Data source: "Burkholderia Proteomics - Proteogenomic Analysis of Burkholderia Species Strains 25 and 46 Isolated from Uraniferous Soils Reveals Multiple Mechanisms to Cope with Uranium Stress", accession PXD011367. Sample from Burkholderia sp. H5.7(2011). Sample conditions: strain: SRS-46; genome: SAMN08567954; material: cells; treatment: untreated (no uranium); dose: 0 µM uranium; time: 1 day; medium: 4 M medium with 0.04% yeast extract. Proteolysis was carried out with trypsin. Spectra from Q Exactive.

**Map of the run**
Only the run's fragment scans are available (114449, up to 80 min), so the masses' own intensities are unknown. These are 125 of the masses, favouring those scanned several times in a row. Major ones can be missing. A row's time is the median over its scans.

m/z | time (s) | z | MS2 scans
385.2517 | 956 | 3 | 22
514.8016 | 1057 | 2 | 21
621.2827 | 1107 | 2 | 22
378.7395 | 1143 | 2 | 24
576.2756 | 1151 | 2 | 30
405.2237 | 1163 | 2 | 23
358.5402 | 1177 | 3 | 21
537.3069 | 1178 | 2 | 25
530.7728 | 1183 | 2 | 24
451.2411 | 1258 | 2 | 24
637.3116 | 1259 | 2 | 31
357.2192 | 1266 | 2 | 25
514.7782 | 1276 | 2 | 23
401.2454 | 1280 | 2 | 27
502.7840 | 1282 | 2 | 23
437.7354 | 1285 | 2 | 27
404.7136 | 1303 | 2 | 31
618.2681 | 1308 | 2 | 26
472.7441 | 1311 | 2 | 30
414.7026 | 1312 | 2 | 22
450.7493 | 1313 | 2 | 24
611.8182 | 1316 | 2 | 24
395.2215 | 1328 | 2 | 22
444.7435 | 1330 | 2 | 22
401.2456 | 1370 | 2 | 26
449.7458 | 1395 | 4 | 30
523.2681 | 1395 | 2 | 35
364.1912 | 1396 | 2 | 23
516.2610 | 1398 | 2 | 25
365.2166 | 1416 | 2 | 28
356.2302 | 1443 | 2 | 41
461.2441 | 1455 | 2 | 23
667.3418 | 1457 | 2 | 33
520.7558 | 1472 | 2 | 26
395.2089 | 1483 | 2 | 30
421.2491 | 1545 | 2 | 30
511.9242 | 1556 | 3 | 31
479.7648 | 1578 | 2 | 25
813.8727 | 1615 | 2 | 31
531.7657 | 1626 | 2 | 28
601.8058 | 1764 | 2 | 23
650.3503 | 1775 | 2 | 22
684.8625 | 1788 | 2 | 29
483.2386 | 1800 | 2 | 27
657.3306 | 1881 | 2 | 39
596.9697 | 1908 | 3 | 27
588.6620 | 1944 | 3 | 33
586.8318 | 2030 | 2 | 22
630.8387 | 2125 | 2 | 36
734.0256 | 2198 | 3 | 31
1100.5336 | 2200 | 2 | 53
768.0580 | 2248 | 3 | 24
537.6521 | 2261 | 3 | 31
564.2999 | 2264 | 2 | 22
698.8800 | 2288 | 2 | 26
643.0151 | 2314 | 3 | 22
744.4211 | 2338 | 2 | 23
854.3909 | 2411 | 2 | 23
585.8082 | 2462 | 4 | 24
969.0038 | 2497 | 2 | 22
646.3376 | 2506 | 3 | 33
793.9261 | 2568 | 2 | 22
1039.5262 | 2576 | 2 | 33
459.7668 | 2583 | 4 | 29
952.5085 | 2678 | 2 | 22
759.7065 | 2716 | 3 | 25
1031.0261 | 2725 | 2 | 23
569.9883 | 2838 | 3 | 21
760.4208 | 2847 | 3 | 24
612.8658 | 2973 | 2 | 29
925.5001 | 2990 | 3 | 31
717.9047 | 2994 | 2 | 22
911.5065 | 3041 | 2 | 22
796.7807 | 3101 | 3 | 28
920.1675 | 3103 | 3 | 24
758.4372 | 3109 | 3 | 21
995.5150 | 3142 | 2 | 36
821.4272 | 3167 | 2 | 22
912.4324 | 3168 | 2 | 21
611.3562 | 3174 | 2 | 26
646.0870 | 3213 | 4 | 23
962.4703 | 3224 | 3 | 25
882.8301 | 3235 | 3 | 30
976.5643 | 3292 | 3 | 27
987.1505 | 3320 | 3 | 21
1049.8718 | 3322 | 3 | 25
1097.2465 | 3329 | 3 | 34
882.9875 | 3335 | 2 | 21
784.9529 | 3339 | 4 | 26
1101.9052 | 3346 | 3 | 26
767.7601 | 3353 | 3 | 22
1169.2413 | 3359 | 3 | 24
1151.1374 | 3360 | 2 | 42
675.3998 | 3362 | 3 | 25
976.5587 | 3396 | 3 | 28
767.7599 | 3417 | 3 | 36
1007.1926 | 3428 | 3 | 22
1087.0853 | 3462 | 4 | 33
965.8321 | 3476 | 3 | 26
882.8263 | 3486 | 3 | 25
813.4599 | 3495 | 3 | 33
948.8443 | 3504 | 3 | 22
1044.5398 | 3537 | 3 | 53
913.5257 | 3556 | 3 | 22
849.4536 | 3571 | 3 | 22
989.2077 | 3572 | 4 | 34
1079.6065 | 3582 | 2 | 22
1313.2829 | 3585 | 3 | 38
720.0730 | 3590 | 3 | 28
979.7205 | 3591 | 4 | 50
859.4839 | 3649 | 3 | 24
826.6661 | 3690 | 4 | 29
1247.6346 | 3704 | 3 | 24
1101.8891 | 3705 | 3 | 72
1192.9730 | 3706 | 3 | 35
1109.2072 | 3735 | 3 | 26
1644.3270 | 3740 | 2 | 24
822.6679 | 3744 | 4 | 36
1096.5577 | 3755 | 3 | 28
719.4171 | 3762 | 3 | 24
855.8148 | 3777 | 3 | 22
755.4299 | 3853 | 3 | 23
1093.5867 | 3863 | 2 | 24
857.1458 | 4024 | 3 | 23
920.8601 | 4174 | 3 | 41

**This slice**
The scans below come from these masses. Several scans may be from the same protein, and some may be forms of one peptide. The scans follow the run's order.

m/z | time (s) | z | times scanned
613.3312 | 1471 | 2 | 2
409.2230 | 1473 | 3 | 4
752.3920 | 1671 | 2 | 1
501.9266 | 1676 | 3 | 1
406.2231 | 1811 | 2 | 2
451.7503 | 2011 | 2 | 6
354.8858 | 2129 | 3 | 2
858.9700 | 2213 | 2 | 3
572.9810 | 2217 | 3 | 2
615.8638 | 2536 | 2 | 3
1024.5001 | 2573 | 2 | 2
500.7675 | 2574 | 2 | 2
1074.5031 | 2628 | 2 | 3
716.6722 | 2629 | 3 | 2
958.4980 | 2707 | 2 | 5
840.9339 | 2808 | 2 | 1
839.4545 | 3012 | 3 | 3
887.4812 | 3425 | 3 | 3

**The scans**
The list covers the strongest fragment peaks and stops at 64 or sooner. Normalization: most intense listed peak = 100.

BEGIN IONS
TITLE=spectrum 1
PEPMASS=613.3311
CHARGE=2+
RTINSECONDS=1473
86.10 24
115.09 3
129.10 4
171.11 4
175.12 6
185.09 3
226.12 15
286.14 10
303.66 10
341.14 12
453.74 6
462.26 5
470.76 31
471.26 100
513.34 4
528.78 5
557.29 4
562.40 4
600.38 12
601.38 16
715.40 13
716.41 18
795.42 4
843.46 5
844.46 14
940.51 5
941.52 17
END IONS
Suggested sequence: LGDPQDSPIRK, probability 0.99
Annotated peaks:
y4: 513.34
y5: 600.38
y6: 715.40
y7: 843.46
y8: 940.51
y8^2: 470.76
b2: 171.11
b3: 286.14
y1-H2O: 129.10
y8-NH3^2: 462.26
internal-DPQ: 341.14
immonium L/I: 86.10

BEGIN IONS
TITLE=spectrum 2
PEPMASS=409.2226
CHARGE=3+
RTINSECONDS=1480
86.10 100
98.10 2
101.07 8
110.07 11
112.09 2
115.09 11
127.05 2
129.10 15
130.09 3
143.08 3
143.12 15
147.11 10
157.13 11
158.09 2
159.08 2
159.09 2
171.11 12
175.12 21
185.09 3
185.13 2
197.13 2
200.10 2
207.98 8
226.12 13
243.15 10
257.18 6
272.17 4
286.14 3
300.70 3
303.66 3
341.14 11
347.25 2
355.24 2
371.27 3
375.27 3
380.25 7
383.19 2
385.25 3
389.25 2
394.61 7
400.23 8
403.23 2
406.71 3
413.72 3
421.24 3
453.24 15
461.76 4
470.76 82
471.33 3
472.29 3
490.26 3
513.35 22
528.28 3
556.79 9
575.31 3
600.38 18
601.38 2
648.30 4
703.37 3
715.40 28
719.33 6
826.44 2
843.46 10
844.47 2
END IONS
The same neutral mass as scan 1, in a different charge state and at about the same time. Shared peaks include scan 1's b2, b3, y4, y5, y6, y7 and y8^2.
Suggested sequence: LGDPQDSPIRK, probability 0.99
Annotated peaks:
y1: 147.11
y4: 513.35
y4^2: 257.18
y5: 600.38
y5^2: 300.70
y6: 715.40
y7: 843.46
y8^2: 470.76
y9^2: 528.28
y10^2: 556.79
b2: 171.11
b3: 286.14
b4: 383.19
y1-H2O: 129.10
y1-NH3: 130.09
y7-NH3: 826.44
y7-NH3^2: 413.72
y8-H2O^2: 461.76
a2: 143.12
internal-SP: 185.09
internal-PQ: 226.12
internal-DPQ: 341.14
immonium L/I: 86.10
immonium Q: 101.07
immonium R-NH3: 112.09

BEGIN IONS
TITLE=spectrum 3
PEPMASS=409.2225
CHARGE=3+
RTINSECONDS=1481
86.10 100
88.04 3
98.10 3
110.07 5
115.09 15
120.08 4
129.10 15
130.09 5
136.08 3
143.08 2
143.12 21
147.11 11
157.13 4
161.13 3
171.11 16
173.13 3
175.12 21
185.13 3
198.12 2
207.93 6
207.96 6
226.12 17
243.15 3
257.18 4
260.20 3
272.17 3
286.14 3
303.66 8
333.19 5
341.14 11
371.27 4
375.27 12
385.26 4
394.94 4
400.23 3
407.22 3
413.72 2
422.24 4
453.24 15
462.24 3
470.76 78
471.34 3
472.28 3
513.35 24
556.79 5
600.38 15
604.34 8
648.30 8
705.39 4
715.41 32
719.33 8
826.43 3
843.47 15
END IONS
The same precursor as scan 2 and at about the same time. The peaks in common include that scan's y1, y4, y4^2, y5, y6, y7, y8^2 and y10^2.
Suggested sequence: LGDPQDSPIRK, probability 0.99
Annotated peaks:
y1: 147.11
y4: 513.35
y4^2: 257.18
y5: 600.38
y6: 715.41
y7: 843.47
y7^2: 422.24
y8^2: 470.76
y10^2: 556.79
b2: 171.11
b3: 286.14
y1-H2O: 129.10
y1-NH3: 130.09
y7-NH3^2: 413.72
a2: 143.12
internal-PQ-CO: 198.12
internal-PQ: 226.12
internal-DPQ: 341.14
immonium L/I: 86.10
immonium D: 88.04

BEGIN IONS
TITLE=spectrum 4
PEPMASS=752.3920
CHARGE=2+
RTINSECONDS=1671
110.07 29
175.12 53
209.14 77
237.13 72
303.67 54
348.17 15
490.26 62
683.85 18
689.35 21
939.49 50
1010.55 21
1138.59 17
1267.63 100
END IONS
Suggested sequence: HVEQAHLTDQVAR, probability 0.99
Annotated peaks:
y1: 175.12
y6: 689.35
y8: 939.49
y9: 1010.55
y10: 1138.59
y11: 1267.63
y12^2: 683.85
b2: 237.13
b3-H2O: 348.17
a2: 209.14
immonium H: 110.07

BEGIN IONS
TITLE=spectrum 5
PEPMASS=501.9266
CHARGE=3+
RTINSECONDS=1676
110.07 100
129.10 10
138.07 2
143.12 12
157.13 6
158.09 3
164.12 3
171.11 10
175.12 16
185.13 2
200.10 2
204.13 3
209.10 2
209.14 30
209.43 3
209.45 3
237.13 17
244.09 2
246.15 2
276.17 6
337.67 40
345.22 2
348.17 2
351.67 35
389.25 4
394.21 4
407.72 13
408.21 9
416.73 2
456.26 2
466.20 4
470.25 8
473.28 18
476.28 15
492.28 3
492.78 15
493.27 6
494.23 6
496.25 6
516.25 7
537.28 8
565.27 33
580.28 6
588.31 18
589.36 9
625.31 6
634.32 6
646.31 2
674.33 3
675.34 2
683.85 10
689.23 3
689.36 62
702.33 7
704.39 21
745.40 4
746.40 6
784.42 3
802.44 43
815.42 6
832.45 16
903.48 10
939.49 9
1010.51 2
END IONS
The same neutral mass as scan 4, in a different charge state and at about the same time. Recurring here: that scan's b2, y1, y6, y8 and y12^2.
Suggested sequence: HVEQAHLTDQVAR, probability 0.99
Annotated peaks:
y1: 175.12
y2: 246.15
y3: 345.22
y4: 473.28
y5: 588.31
y6: 689.36
y7: 802.44
y8: 939.49
y8^2: 470.25
y11^2: 634.32
y12^2: 683.85
b2: 237.13
b4: 494.23
b5: 565.27
b6: 702.33
b6^2: 351.67
b7: 815.42
b7^2: 408.21
b9^2: 516.25
b10^2: 580.28
y1-NH3: 158.09
y4-NH3: 456.26
y7-H2O: 784.42
y11-H2O^2: 625.31
y12-NH3^2: 675.34
b3-H2O: 348.17
a2: 209.14
a5: 537.28
a6: 674.33
parent-NH3^3: 496.25
internal-VA-CO: 143.12
internal-VA: 171.11
internal-QA: 200.10
internal-AH: 209.10
internal-DQ: 244.09
internal-EQAH: 466.20
immonium H: 110.07

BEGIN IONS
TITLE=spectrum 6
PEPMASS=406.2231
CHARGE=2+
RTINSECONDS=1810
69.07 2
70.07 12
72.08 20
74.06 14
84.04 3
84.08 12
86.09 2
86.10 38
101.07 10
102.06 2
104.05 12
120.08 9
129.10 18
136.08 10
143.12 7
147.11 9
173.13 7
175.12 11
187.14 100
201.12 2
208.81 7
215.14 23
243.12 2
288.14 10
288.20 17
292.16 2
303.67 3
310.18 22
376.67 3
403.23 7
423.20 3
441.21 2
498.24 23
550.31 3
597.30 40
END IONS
Suggested sequence: TLVGMYK, probability 0.99
Annotated peaks:
y1: 147.11
y2: 310.18
y3: 441.21
y4: 498.24
y5: 597.30
b2: 215.14
y1-H2O: 129.10
y2-H2O: 292.16
y3-H2O: 423.20
a1: 74.06
a2: 187.14
internal-VGM: 288.14
immonium V: 72.08
immonium K-NH3: 84.08
immonium L/I: 86.10
immonium M: 104.05
immonium Y: 136.08

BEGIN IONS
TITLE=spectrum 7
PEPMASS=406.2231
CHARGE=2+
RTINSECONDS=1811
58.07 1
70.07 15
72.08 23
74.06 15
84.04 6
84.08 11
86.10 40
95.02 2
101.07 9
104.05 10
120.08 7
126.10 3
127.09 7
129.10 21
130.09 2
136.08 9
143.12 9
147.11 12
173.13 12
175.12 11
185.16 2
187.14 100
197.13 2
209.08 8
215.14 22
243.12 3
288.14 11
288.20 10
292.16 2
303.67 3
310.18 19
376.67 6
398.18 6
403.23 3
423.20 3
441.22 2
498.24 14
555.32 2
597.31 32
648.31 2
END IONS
Same precursor as scan 6 and at about the same time. Recurring here: that scan's b2, y1, y2, y3, y4 and y5.
Suggested sequence: TLVGMYK, probability 0.99
Annotated peaks:
y1: 147.11
y2: 310.18
y3: 441.22
y4: 498.24
y5: 597.31
b2: 215.14
y1-H2O: 129.10
y1-NH3: 130.09
y2-H2O: 292.16
y3-H2O: 423.20
b2-H2O: 197.13
a1: 74.06
a2: 187.14
internal-VGM: 288.14
immonium V: 72.08
immonium K-NH3: 84.08
immonium L/I: 86.10
immonium M: 104.05
immonium Y: 136.08

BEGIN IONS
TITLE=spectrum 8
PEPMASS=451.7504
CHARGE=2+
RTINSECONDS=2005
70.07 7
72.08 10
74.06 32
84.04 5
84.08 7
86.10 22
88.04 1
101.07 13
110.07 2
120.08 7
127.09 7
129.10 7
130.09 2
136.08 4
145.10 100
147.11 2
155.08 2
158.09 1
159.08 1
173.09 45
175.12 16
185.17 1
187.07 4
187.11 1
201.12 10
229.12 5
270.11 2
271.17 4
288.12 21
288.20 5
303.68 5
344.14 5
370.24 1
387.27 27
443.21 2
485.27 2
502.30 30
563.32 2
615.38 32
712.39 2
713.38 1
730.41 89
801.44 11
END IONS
Suggested sequence: TADLDVLR, probability 0.99
Annotated peaks:
y1: 175.12
y2: 288.20
y3: 387.27
y4: 502.30
y5: 615.38
y6: 730.41
y7: 801.44
b2: 173.09
b3: 288.12
y1-NH3: 158.09
y2-NH3: 271.17
y3-NH3: 370.24
y4-NH3: 485.27
y6-H2O: 712.39
y6-NH3: 713.38
b2-H2O: 155.08
b3-H2O: 270.11
a1: 74.06
a2: 145.10
internal-AD-CO: 159.08
internal-AD: 187.07
internal-DL-CO: 201.12
internal-DL: 229.12
internal-DLD: 344.14
internal-DLDV: 443.21
immonium V: 72.08
immonium L/I: 86.10
immonium D: 88.04

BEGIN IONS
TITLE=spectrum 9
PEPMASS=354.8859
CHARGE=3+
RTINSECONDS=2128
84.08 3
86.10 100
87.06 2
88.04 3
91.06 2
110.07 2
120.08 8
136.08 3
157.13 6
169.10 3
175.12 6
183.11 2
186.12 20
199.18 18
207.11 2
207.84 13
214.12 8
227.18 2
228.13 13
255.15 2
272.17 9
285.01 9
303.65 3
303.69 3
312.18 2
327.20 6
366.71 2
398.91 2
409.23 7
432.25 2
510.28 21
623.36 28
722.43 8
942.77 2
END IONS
Suggested sequence: ILNVLTHPR, probability 0.99
Annotated peaks:
y1: 175.12
y2: 272.17
y3: 409.23
y4: 510.28
y5: 623.36
y5^2: 312.18
y6: 722.43
b2: 227.18
y2-NH3: 255.15
a2: 199.18
internal-NV-CO: 186.12
internal-NV: 214.12
internal-LN: 228.13
internal-LNV: 327.20
immonium L/I: 86.10
immonium N: 87.06
immonium H: 110.07

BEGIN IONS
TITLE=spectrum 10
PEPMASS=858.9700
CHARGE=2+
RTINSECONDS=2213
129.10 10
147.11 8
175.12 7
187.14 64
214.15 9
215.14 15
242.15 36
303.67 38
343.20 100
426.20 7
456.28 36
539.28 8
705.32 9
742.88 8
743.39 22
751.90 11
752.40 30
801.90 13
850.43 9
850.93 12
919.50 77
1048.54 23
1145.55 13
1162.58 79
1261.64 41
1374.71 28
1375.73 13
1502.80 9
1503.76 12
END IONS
Suggested sequence: TIQLVNEPGRYGLEK, probability 0.99
Annotated peaks:
y1: 147.11
y8: 919.50
y9: 1048.54
y10: 1162.58
y11: 1261.64
y13: 1502.80
y13^2: 751.90
b2: 215.14
b3: 343.20
b4: 456.28
y1-H2O: 129.10
y10-NH3: 1145.55
y13-NH3^2: 743.39
a2: 187.14
internal-IQ-CO: 214.15
internal-IQ: 242.15

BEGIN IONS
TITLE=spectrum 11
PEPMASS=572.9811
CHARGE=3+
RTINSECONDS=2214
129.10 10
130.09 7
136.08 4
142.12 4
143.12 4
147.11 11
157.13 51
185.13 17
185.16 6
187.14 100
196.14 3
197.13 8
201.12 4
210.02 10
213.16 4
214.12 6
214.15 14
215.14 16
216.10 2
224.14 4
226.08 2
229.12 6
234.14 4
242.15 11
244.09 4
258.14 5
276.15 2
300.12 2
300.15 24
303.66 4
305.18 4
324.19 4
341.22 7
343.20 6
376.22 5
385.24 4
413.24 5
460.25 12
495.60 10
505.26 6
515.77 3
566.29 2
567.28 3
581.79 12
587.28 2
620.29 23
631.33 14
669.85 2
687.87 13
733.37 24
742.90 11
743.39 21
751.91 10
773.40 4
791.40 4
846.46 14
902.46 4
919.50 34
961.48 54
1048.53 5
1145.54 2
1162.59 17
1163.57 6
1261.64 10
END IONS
The same neutral mass as scan 10, in a different charge state and at about the same time. The peaks in common include that scan's b2, b3, y1, y8, y9, y10, y11 and y13^2.
Suggested sequence: TIQLVNEPGRYGLEK, probability 0.99
Annotated peaks:
y1: 147.11
y2: 276.15
y8: 919.50
y8^2: 460.25
y9: 1048.53
y10: 1162.59
y10^2: 581.79
y11: 1261.64
y11^2: 631.33
y12^2: 687.87
y13^2: 751.91
b2: 215.14
b3: 343.20
y1-H2O: 129.10
y1-NH3: 130.09
y2-H2O: 258.14
y8-NH3: 902.46
y9-H2O^2: 515.77
y13-H2O^2: 742.90
y13-NH3^2: 743.39
b2-H2O: 197.13
a2: 187.14
internal-LV-CO: 185.16
internal-LV: 213.16
internal-VN: 214.12
internal-IQ-CO: 214.15
internal-NE-CO: 216.10
internal-NE-H2O: 226.08
internal-IQ: 242.15
internal-NE: 244.09
internal-GLE: 300.15
internal-QLV: 341.22
immonium Y: 136.08

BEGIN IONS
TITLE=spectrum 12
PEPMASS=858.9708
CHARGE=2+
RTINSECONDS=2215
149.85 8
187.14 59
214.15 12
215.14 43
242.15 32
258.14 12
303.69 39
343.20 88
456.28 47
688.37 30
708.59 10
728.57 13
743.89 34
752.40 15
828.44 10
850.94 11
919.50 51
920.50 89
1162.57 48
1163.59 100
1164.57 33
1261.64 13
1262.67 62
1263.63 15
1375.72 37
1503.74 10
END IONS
The same precursor as scan 10 and at about the same time. Recurring here: that scan's b2, b3, b4, y8, y10 and y11.
Suggested sequence: TIQLVNEPGRYGLEK, probability 0.90
Annotated peaks:
y8: 919.50
y10: 1162.57
y11: 1261.64
b2: 215.14
b3: 343.20
b4: 456.28
y2-H2O: 258.14
a2: 187.14

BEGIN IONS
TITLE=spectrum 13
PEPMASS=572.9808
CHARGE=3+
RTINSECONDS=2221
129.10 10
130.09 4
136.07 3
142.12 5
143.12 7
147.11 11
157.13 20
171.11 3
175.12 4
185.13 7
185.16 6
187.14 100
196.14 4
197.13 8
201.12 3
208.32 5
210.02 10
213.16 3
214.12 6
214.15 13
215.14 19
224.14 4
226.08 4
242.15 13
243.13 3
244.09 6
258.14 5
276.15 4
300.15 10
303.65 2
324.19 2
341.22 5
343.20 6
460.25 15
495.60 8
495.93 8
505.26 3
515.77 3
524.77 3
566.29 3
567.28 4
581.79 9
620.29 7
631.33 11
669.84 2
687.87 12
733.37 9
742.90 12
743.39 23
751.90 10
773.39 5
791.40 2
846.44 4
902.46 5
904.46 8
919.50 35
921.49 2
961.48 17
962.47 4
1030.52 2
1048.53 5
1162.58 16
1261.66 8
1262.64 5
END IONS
The same precursor as scan 11 and at about the same time. Recurring here: that scan's y8^2, y9, y10, y10^2, y11, y11^2, y12^2 and y13^2.
Suggested sequence: TIQLVNEPGRYGLEK, probability 0.99
Annotated peaks:
y1: 147.11
y2: 276.15
y8: 919.50
y8^2: 460.25
y9: 1048.53
y9^2: 524.77
y10: 1162.58
y10^2: 581.79
y11: 1261.66
y11^2: 631.33
y12^2: 687.87
y13^2: 751.90
b2: 215.14
b3: 343.20
y1-H2O: 129.10
y1-NH3: 130.09
y2-H2O: 258.14
y8-NH3: 902.46
y9-H2O: 1030.52
y9-H2O^2: 515.77
y13-H2O^2: 742.90
y13-NH3^2: 743.39
b2-H2O: 197.13
a2: 187.14
internal-GL-CO: 143.12
internal-GL: 171.11
internal-LV-CO: 185.16
internal-LV: 213.16
internal-VN: 214.12
internal-IQ-CO: 214.15
internal-NE-H2O: 226.08
internal-IQ: 242.15
internal-LE: 243.13
internal-NE: 244.09
internal-GLE: 300.15
internal-QLV: 341.22
immonium Y: 136.07

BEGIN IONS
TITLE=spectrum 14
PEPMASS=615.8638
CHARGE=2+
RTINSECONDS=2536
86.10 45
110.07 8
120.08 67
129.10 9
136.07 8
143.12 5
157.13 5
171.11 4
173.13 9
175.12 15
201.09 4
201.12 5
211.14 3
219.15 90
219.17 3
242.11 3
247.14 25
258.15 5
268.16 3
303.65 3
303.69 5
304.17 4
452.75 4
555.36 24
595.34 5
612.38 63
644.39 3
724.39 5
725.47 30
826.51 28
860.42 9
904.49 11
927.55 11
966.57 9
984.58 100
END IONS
Suggested sequence: FVGTTLGPLAVR, probability 0.99
Annotated peaks:
y1: 175.12
y5: 555.36
y6: 612.38
y7: 725.47
y8: 826.51
y9: 927.55
y10: 984.58
b2: 247.14
b3: 304.17
y10-H2O: 966.57
a2: 219.15
internal-LG-CO: 143.12
internal-LG: 171.11
internal-PL: 211.14
internal-VGT: 258.15
internal-LGP: 268.16
immonium L/I: 86.10
immonium F: 120.08

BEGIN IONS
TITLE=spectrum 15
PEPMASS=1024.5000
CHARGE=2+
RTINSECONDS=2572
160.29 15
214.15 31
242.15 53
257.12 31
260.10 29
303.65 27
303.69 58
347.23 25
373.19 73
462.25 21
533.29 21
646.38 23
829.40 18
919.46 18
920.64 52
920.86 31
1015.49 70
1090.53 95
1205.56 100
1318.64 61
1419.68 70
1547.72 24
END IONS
Suggested sequence: QLMQQTLDGNGSELADSLK, probability 0.99
Annotated peaks:
y3: 347.23
y4: 462.25
y5: 533.29
y6: 646.38
y9: 919.46
y11: 1090.53
y12: 1205.56
y13: 1318.64
y14: 1419.68
b2: 242.15
b3: 373.19
b9: 1015.49
y16-H2O^2: 829.40
a2: 214.15
internal-QQ: 257.12
internal-MQ: 260.10

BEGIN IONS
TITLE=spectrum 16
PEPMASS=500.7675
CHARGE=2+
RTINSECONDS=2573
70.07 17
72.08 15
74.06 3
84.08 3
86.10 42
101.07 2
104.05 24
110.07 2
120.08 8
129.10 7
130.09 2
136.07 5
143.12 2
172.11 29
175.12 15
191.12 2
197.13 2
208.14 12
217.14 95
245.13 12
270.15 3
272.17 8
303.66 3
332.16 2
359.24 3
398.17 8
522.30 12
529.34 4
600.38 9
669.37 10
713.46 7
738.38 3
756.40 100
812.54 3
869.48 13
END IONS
Suggested sequence: MISFYLAR, probability 0.99
Annotated peaks:
y1: 175.12
y3: 359.24
y4: 522.30
y5: 669.37
y6: 756.40
y7: 869.48
b2: 245.13
b3: 332.16
a2: 217.14
internal-SFY: 398.17
immonium L/I: 86.10
immonium M: 104.05
immonium F: 120.08
immonium Y: 136.07

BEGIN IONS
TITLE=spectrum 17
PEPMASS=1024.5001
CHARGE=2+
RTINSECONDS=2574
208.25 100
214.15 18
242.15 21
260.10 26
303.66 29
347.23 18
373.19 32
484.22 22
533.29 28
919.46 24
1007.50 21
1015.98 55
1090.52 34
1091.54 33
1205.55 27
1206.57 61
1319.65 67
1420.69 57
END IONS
Same precursor as scan 15 and at about the same time. The peaks in common include scan 15's b2, b3, y3, y5, y9, y11 and y12.
Suggested sequence: QLMQQTLDGNGSELADSLK, probability 0.90
Annotated peaks:
y3: 347.23
y5: 533.29
y9: 919.46
y11: 1090.52
y12: 1205.55
b2: 242.15
b3: 373.19
b4-NH3: 484.22
a2: 214.15
parent-NH3^2: 1015.98
internal-MQ: 260.10

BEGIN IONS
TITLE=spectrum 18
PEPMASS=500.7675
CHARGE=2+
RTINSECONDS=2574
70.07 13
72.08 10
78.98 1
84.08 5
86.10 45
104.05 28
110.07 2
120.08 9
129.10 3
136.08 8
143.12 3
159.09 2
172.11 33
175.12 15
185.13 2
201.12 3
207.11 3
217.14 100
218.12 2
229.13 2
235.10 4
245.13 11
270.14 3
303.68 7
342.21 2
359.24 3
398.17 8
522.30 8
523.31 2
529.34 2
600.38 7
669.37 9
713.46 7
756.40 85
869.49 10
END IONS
Same precursor as scan 16 and at about the same time. Recurring here: that scan's b2, y1, y3, y4, y5, y6 and y7.
Suggested sequence: MISFYLAR, probability 0.99
Annotated peaks:
y1: 175.12
y3: 359.24
y4: 522.30
y5: 669.37
y6: 756.40
y7: 869.49
b2: 245.13
y2-NH3: 229.13
y3-NH3: 342.21
a2: 217.14
internal-LA: 185.13
internal-IS: 201.12
internal-SF-CO: 207.11
internal-SF: 235.10
internal-SFY: 398.17
immonium L/I: 86.10
immonium M: 104.05
immonium F: 120.08
immonium Y: 136.08

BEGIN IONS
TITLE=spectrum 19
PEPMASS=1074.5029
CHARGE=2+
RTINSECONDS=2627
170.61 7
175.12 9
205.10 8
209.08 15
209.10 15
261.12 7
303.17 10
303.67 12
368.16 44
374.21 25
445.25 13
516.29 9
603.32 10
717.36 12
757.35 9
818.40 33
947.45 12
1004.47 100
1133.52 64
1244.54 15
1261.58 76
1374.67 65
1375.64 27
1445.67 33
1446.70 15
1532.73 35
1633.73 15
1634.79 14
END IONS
Suggested sequence: GFYFTSALQEGETNSAAAQR, probability 0.99
Annotated peaks:
y1: 175.12
y2: 303.17
y3: 374.21
y4: 445.25
y5: 516.29
y6: 603.32
y7: 717.36
y8: 818.40
y9: 947.45
y10: 1004.47
y11: 1133.52
y12: 1261.58
y13: 1374.67
y14: 1445.67
y15: 1532.73
b2: 205.10
b3: 368.16
y12-NH3: 1244.54

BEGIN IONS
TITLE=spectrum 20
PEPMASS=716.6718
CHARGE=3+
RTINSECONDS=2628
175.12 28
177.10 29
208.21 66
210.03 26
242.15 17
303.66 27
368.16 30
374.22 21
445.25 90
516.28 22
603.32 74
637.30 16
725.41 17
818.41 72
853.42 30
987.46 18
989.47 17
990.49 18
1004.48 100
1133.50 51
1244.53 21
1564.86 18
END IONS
Same neutral mass as scan 19, in a different charge state and at about the same time. Shared peaks include scan 19's y1, y3, y4, y5, y6, y8, y10 and y11.
Suggested sequence: GFYFTSALQEGETNSAAAQR, probability 0.90
Annotated peaks:
y1: 175.12
y3: 374.22
y4: 445.25
y5: 516.28
y6: 603.32
y8: 818.41
y10: 1004.48
y11: 1133.50
b3: 368.16
y10-NH3: 987.46
y12-NH3: 1244.53
a2: 177.10
internal-LQ: 242.15

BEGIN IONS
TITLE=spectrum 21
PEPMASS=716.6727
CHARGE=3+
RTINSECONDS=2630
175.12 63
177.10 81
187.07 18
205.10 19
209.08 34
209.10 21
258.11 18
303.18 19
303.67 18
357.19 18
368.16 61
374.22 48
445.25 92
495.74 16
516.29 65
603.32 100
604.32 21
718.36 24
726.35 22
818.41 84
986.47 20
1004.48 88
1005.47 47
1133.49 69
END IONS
The same precursor as scan 20 and at about the same time. The peaks in common include that scan's b3, y1, y3, y4, y5, y6, y8 and y10.
Suggested sequence: GFYFTSALQEGETNSAAAQR, probability 0.99
Annotated peaks:
y1: 175.12
y2: 303.18
y3: 374.22
y4: 445.25
y5: 516.29
y6: 603.32
y8: 818.41
y10: 1004.48
b2: 205.10
b3: 368.16
y3-NH3: 357.19
y10-H2O: 986.47
a2: 177.10
internal-EG: 187.07
internal-QE: 258.11

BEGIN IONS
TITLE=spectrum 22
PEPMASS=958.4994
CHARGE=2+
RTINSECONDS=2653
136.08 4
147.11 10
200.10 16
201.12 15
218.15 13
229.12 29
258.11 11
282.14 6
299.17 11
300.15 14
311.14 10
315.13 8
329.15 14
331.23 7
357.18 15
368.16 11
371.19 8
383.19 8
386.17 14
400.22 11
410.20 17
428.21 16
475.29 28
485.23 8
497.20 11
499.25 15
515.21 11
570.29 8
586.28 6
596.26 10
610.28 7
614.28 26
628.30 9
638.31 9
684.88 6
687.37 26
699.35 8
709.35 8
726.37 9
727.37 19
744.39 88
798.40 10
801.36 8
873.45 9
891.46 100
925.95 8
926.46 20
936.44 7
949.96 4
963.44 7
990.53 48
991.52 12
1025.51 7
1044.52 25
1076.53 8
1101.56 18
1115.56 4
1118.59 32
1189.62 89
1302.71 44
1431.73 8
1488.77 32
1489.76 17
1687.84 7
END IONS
Suggested sequence: VEAGAGEIAQVFGPDGSIAK, probability 0.99
Annotated peaks:
y1: 147.11
y2: 218.15
y3: 331.23
y5: 475.29
y7: 687.37
y8: 744.39
y9: 891.46
y10: 990.53
y11: 1118.59
y12: 1189.62
y13: 1302.71
y14: 1431.73
y15: 1488.77
b2: 229.12
b3: 300.15
b4: 357.18
b5: 428.21
b6: 485.23
b7: 614.28
b8: 727.37
b9: 798.40
b10: 926.46
y8-H2O: 726.37
y9-H2O: 873.45
y11-NH3: 1101.56
b3-H2O: 282.14
b5-H2O: 410.20
b7-H2O: 596.26
b8-H2O: 709.35
a2: 201.12
a5: 400.22
a7: 586.28
parent-NH3^2: 949.96
internal-AQ: 200.10
internal-EAG: 258.11
internal-AQV: 299.17
internal-GAGE: 315.13
internal-EAGA: 329.15
internal-AGEI: 371.19

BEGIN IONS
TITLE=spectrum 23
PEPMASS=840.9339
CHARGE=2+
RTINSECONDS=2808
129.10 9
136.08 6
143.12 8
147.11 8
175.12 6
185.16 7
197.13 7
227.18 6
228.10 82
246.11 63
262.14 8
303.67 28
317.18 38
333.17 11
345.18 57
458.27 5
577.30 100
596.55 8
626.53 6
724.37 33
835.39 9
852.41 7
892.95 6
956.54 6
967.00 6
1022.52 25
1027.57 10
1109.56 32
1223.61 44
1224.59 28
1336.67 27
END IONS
Suggested sequence: SSAVLNSGLQFPFADK, probability 0.50 / SSAVINSGLQFPFADK, probability 0.50
The sequence fits with Ile and with Leu.
Annotated peaks for the leading candidate:
y1: 147.11
y2: 262.14
y3: 333.17
y5: 577.30
y6: 724.37
y9: 1022.52
y10: 1109.56
y11: 1223.61
y12: 1336.67
b3: 246.11
b4: 345.18
b5: 458.27
y1-H2O: 129.10
y7-NH3: 835.39
b3-H2O: 228.10
a4: 317.18

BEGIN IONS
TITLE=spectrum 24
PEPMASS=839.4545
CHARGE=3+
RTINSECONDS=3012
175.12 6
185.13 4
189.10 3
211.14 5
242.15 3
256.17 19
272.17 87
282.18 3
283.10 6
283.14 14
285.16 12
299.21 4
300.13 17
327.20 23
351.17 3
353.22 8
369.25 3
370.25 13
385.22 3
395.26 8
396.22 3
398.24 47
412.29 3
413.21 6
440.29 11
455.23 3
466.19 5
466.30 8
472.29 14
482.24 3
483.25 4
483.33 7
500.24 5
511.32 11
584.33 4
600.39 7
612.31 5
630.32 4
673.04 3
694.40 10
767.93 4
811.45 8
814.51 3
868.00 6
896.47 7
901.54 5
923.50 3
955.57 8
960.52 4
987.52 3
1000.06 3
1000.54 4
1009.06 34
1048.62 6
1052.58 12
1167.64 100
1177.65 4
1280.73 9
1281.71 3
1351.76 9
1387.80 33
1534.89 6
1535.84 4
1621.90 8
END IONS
Suggested sequence: GNQLSPGQLSFPLEFSTIKPSLR, probability 0.99
Annotated peaks:
y1: 175.12
y4: 472.29
y5: 600.39
y7: 814.51
y8: 901.54
y9: 1048.62
y10: 1177.65
y12: 1387.80
y12^2: 694.40
y13: 1534.89
y13^2: 767.93
y14: 1621.90
y14^2: 811.45
y15^2: 868.00
y17^2: 960.52
y18^2: 1009.06
y19^2: 1052.58
b3: 300.13
b4: 413.21
b5: 500.24
y16-NH3^2: 923.50
y18-H2O^2: 1000.06
y18-NH3^2: 1000.54
b3-NH3: 283.10
b5-H2O: 482.24
a4: 385.22
internal-PGQ: 283.14
internal-PGQL: 396.22
internal-TIKP: 440.29
internal-PGQLSF: 630.32
Another precursor seems to contribute: AALAALPDGATLLIDPR/2 at m/z 839.49, with b3 256.17, y2 272.17, b4 327.20, b5 398.24, b6 511.32, y11 1167.64, y12 1280.73, y13 1351.76

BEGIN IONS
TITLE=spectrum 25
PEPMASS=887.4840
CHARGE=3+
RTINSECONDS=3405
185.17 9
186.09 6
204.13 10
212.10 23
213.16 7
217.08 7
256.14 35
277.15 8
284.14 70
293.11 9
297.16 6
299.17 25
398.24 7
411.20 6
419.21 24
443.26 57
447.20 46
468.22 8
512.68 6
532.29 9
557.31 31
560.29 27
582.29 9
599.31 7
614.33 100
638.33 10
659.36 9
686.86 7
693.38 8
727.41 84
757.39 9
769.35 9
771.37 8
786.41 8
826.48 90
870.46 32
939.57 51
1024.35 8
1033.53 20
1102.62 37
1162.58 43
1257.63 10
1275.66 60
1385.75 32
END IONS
Suggested sequence: IGQVSGGSALYELPWYIVIGNPAAGK, probability 0.99
Annotated peaks:
y2: 204.13
y5: 443.26
y6: 557.31
y7: 614.33
y8: 727.41
y9: 826.48
y10: 939.57
y11: 1102.62
y13: 1385.75
y13^2: 693.38
b3: 299.17
b4: 398.24
b7: 599.31
b9: 757.39
b10: 870.46
b11: 1033.53
b12: 1162.58
b13: 1275.66
b7-NH3: 582.29
b13-H2O: 1257.63
internal-IV-CO: 185.17
internal-GQ: 186.09
internal-NP: 212.10
internal-IV: 213.16
internal-PW-CO: 256.14
internal-LY: 277.15
internal-PW: 284.14
internal-YE: 293.11
internal-PAAG: 297.16
internal-PWY: 447.20
internal-LPWY: 560.29

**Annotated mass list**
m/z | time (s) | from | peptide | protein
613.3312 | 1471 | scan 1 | LGDPQDSPIRK | Type VI secretion protein VasK (A0A1B4PNM9)
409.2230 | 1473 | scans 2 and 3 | LGDPQDSPIRK | Type VI secretion protein VasK (A0A1B4PNM9)
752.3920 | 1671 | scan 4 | HVEQAHLTDQVAR | a variant or close relative of Type VI secretion protein VasK (A0A1B4PNM9)
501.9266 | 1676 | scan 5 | HVEQAHLTDQVAR | a variant or close relative of Type VI secretion protein VasK (A0A1B4PNM9)
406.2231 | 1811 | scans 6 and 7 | TLVGMYK | Type VI secretion protein VasK (A0A1B4PNM9)
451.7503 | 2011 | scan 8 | TADLDVLR | Type VI secretion protein VasK (A0A1B4PNM9)
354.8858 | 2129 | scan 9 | ILNVLTHPR | Type VI secretion protein VasK (A0A1B4PNM9)
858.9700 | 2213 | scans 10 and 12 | TIQLVNEPGRYGLEK | a variant or close relative of Type VI secretion protein VasK (A0A1B4PNM9)
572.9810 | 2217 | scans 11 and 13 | TIQLVNEPGRYGLEK | a variant or close relative of Type VI secretion protein VasK (A0A1B4PNM9)
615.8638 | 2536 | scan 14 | FVGTTLGPLAVR | Type VI secretion protein VasK (A0A1B4PNM9)
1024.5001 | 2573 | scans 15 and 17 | QLMQQTLDGNGSELADSLK | Type VI secretion protein VasK (A0A1B4PNM9)
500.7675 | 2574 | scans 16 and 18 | MISFYLAR | a variant or close relative of Type VI secretion protein VasK (A0A1B4PNM9)
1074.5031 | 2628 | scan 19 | GFYFTSALQEGETNSAAAQR | Type VI secretion protein VasK (A0A1B4PNM9)
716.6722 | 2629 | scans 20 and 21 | GFYFTSALQEGETNSAAAQR | Type VI secretion protein VasK (A0A1B4PNM9)
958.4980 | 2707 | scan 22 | VEAGAGEIAQVFGPDGSIAK | Type VI secretion protein VasK (A0A1B4PNM9)
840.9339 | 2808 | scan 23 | SSAVLNSGLQFPFADK (I or L uncertain) | Type VI secretion protein VasK (A0A1B4PNM9)
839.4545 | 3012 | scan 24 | GNQLSPGQLSFPLEFSTIKPSLR | Type VI secretion protein VasK (A0A1B4PNM9)
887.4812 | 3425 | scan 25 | IGQVSGGSALYELPWYIVIGNPAAGK | Type VI secretion protein VasK (A0A1B4PNM9)

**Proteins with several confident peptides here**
- Scans 1, 2, 3, 4, 5, 6, 7, 8, 9, 10, 11, 12, 13, 14, 15, 16, 17, 18, 19, 20, 21, 22, 23, 24 and 25: 14 peptides of Type VI secretion protein VasK (WT26_05695, A0A1B4PNM9, Burkholderia cepacia) or of its close relatives.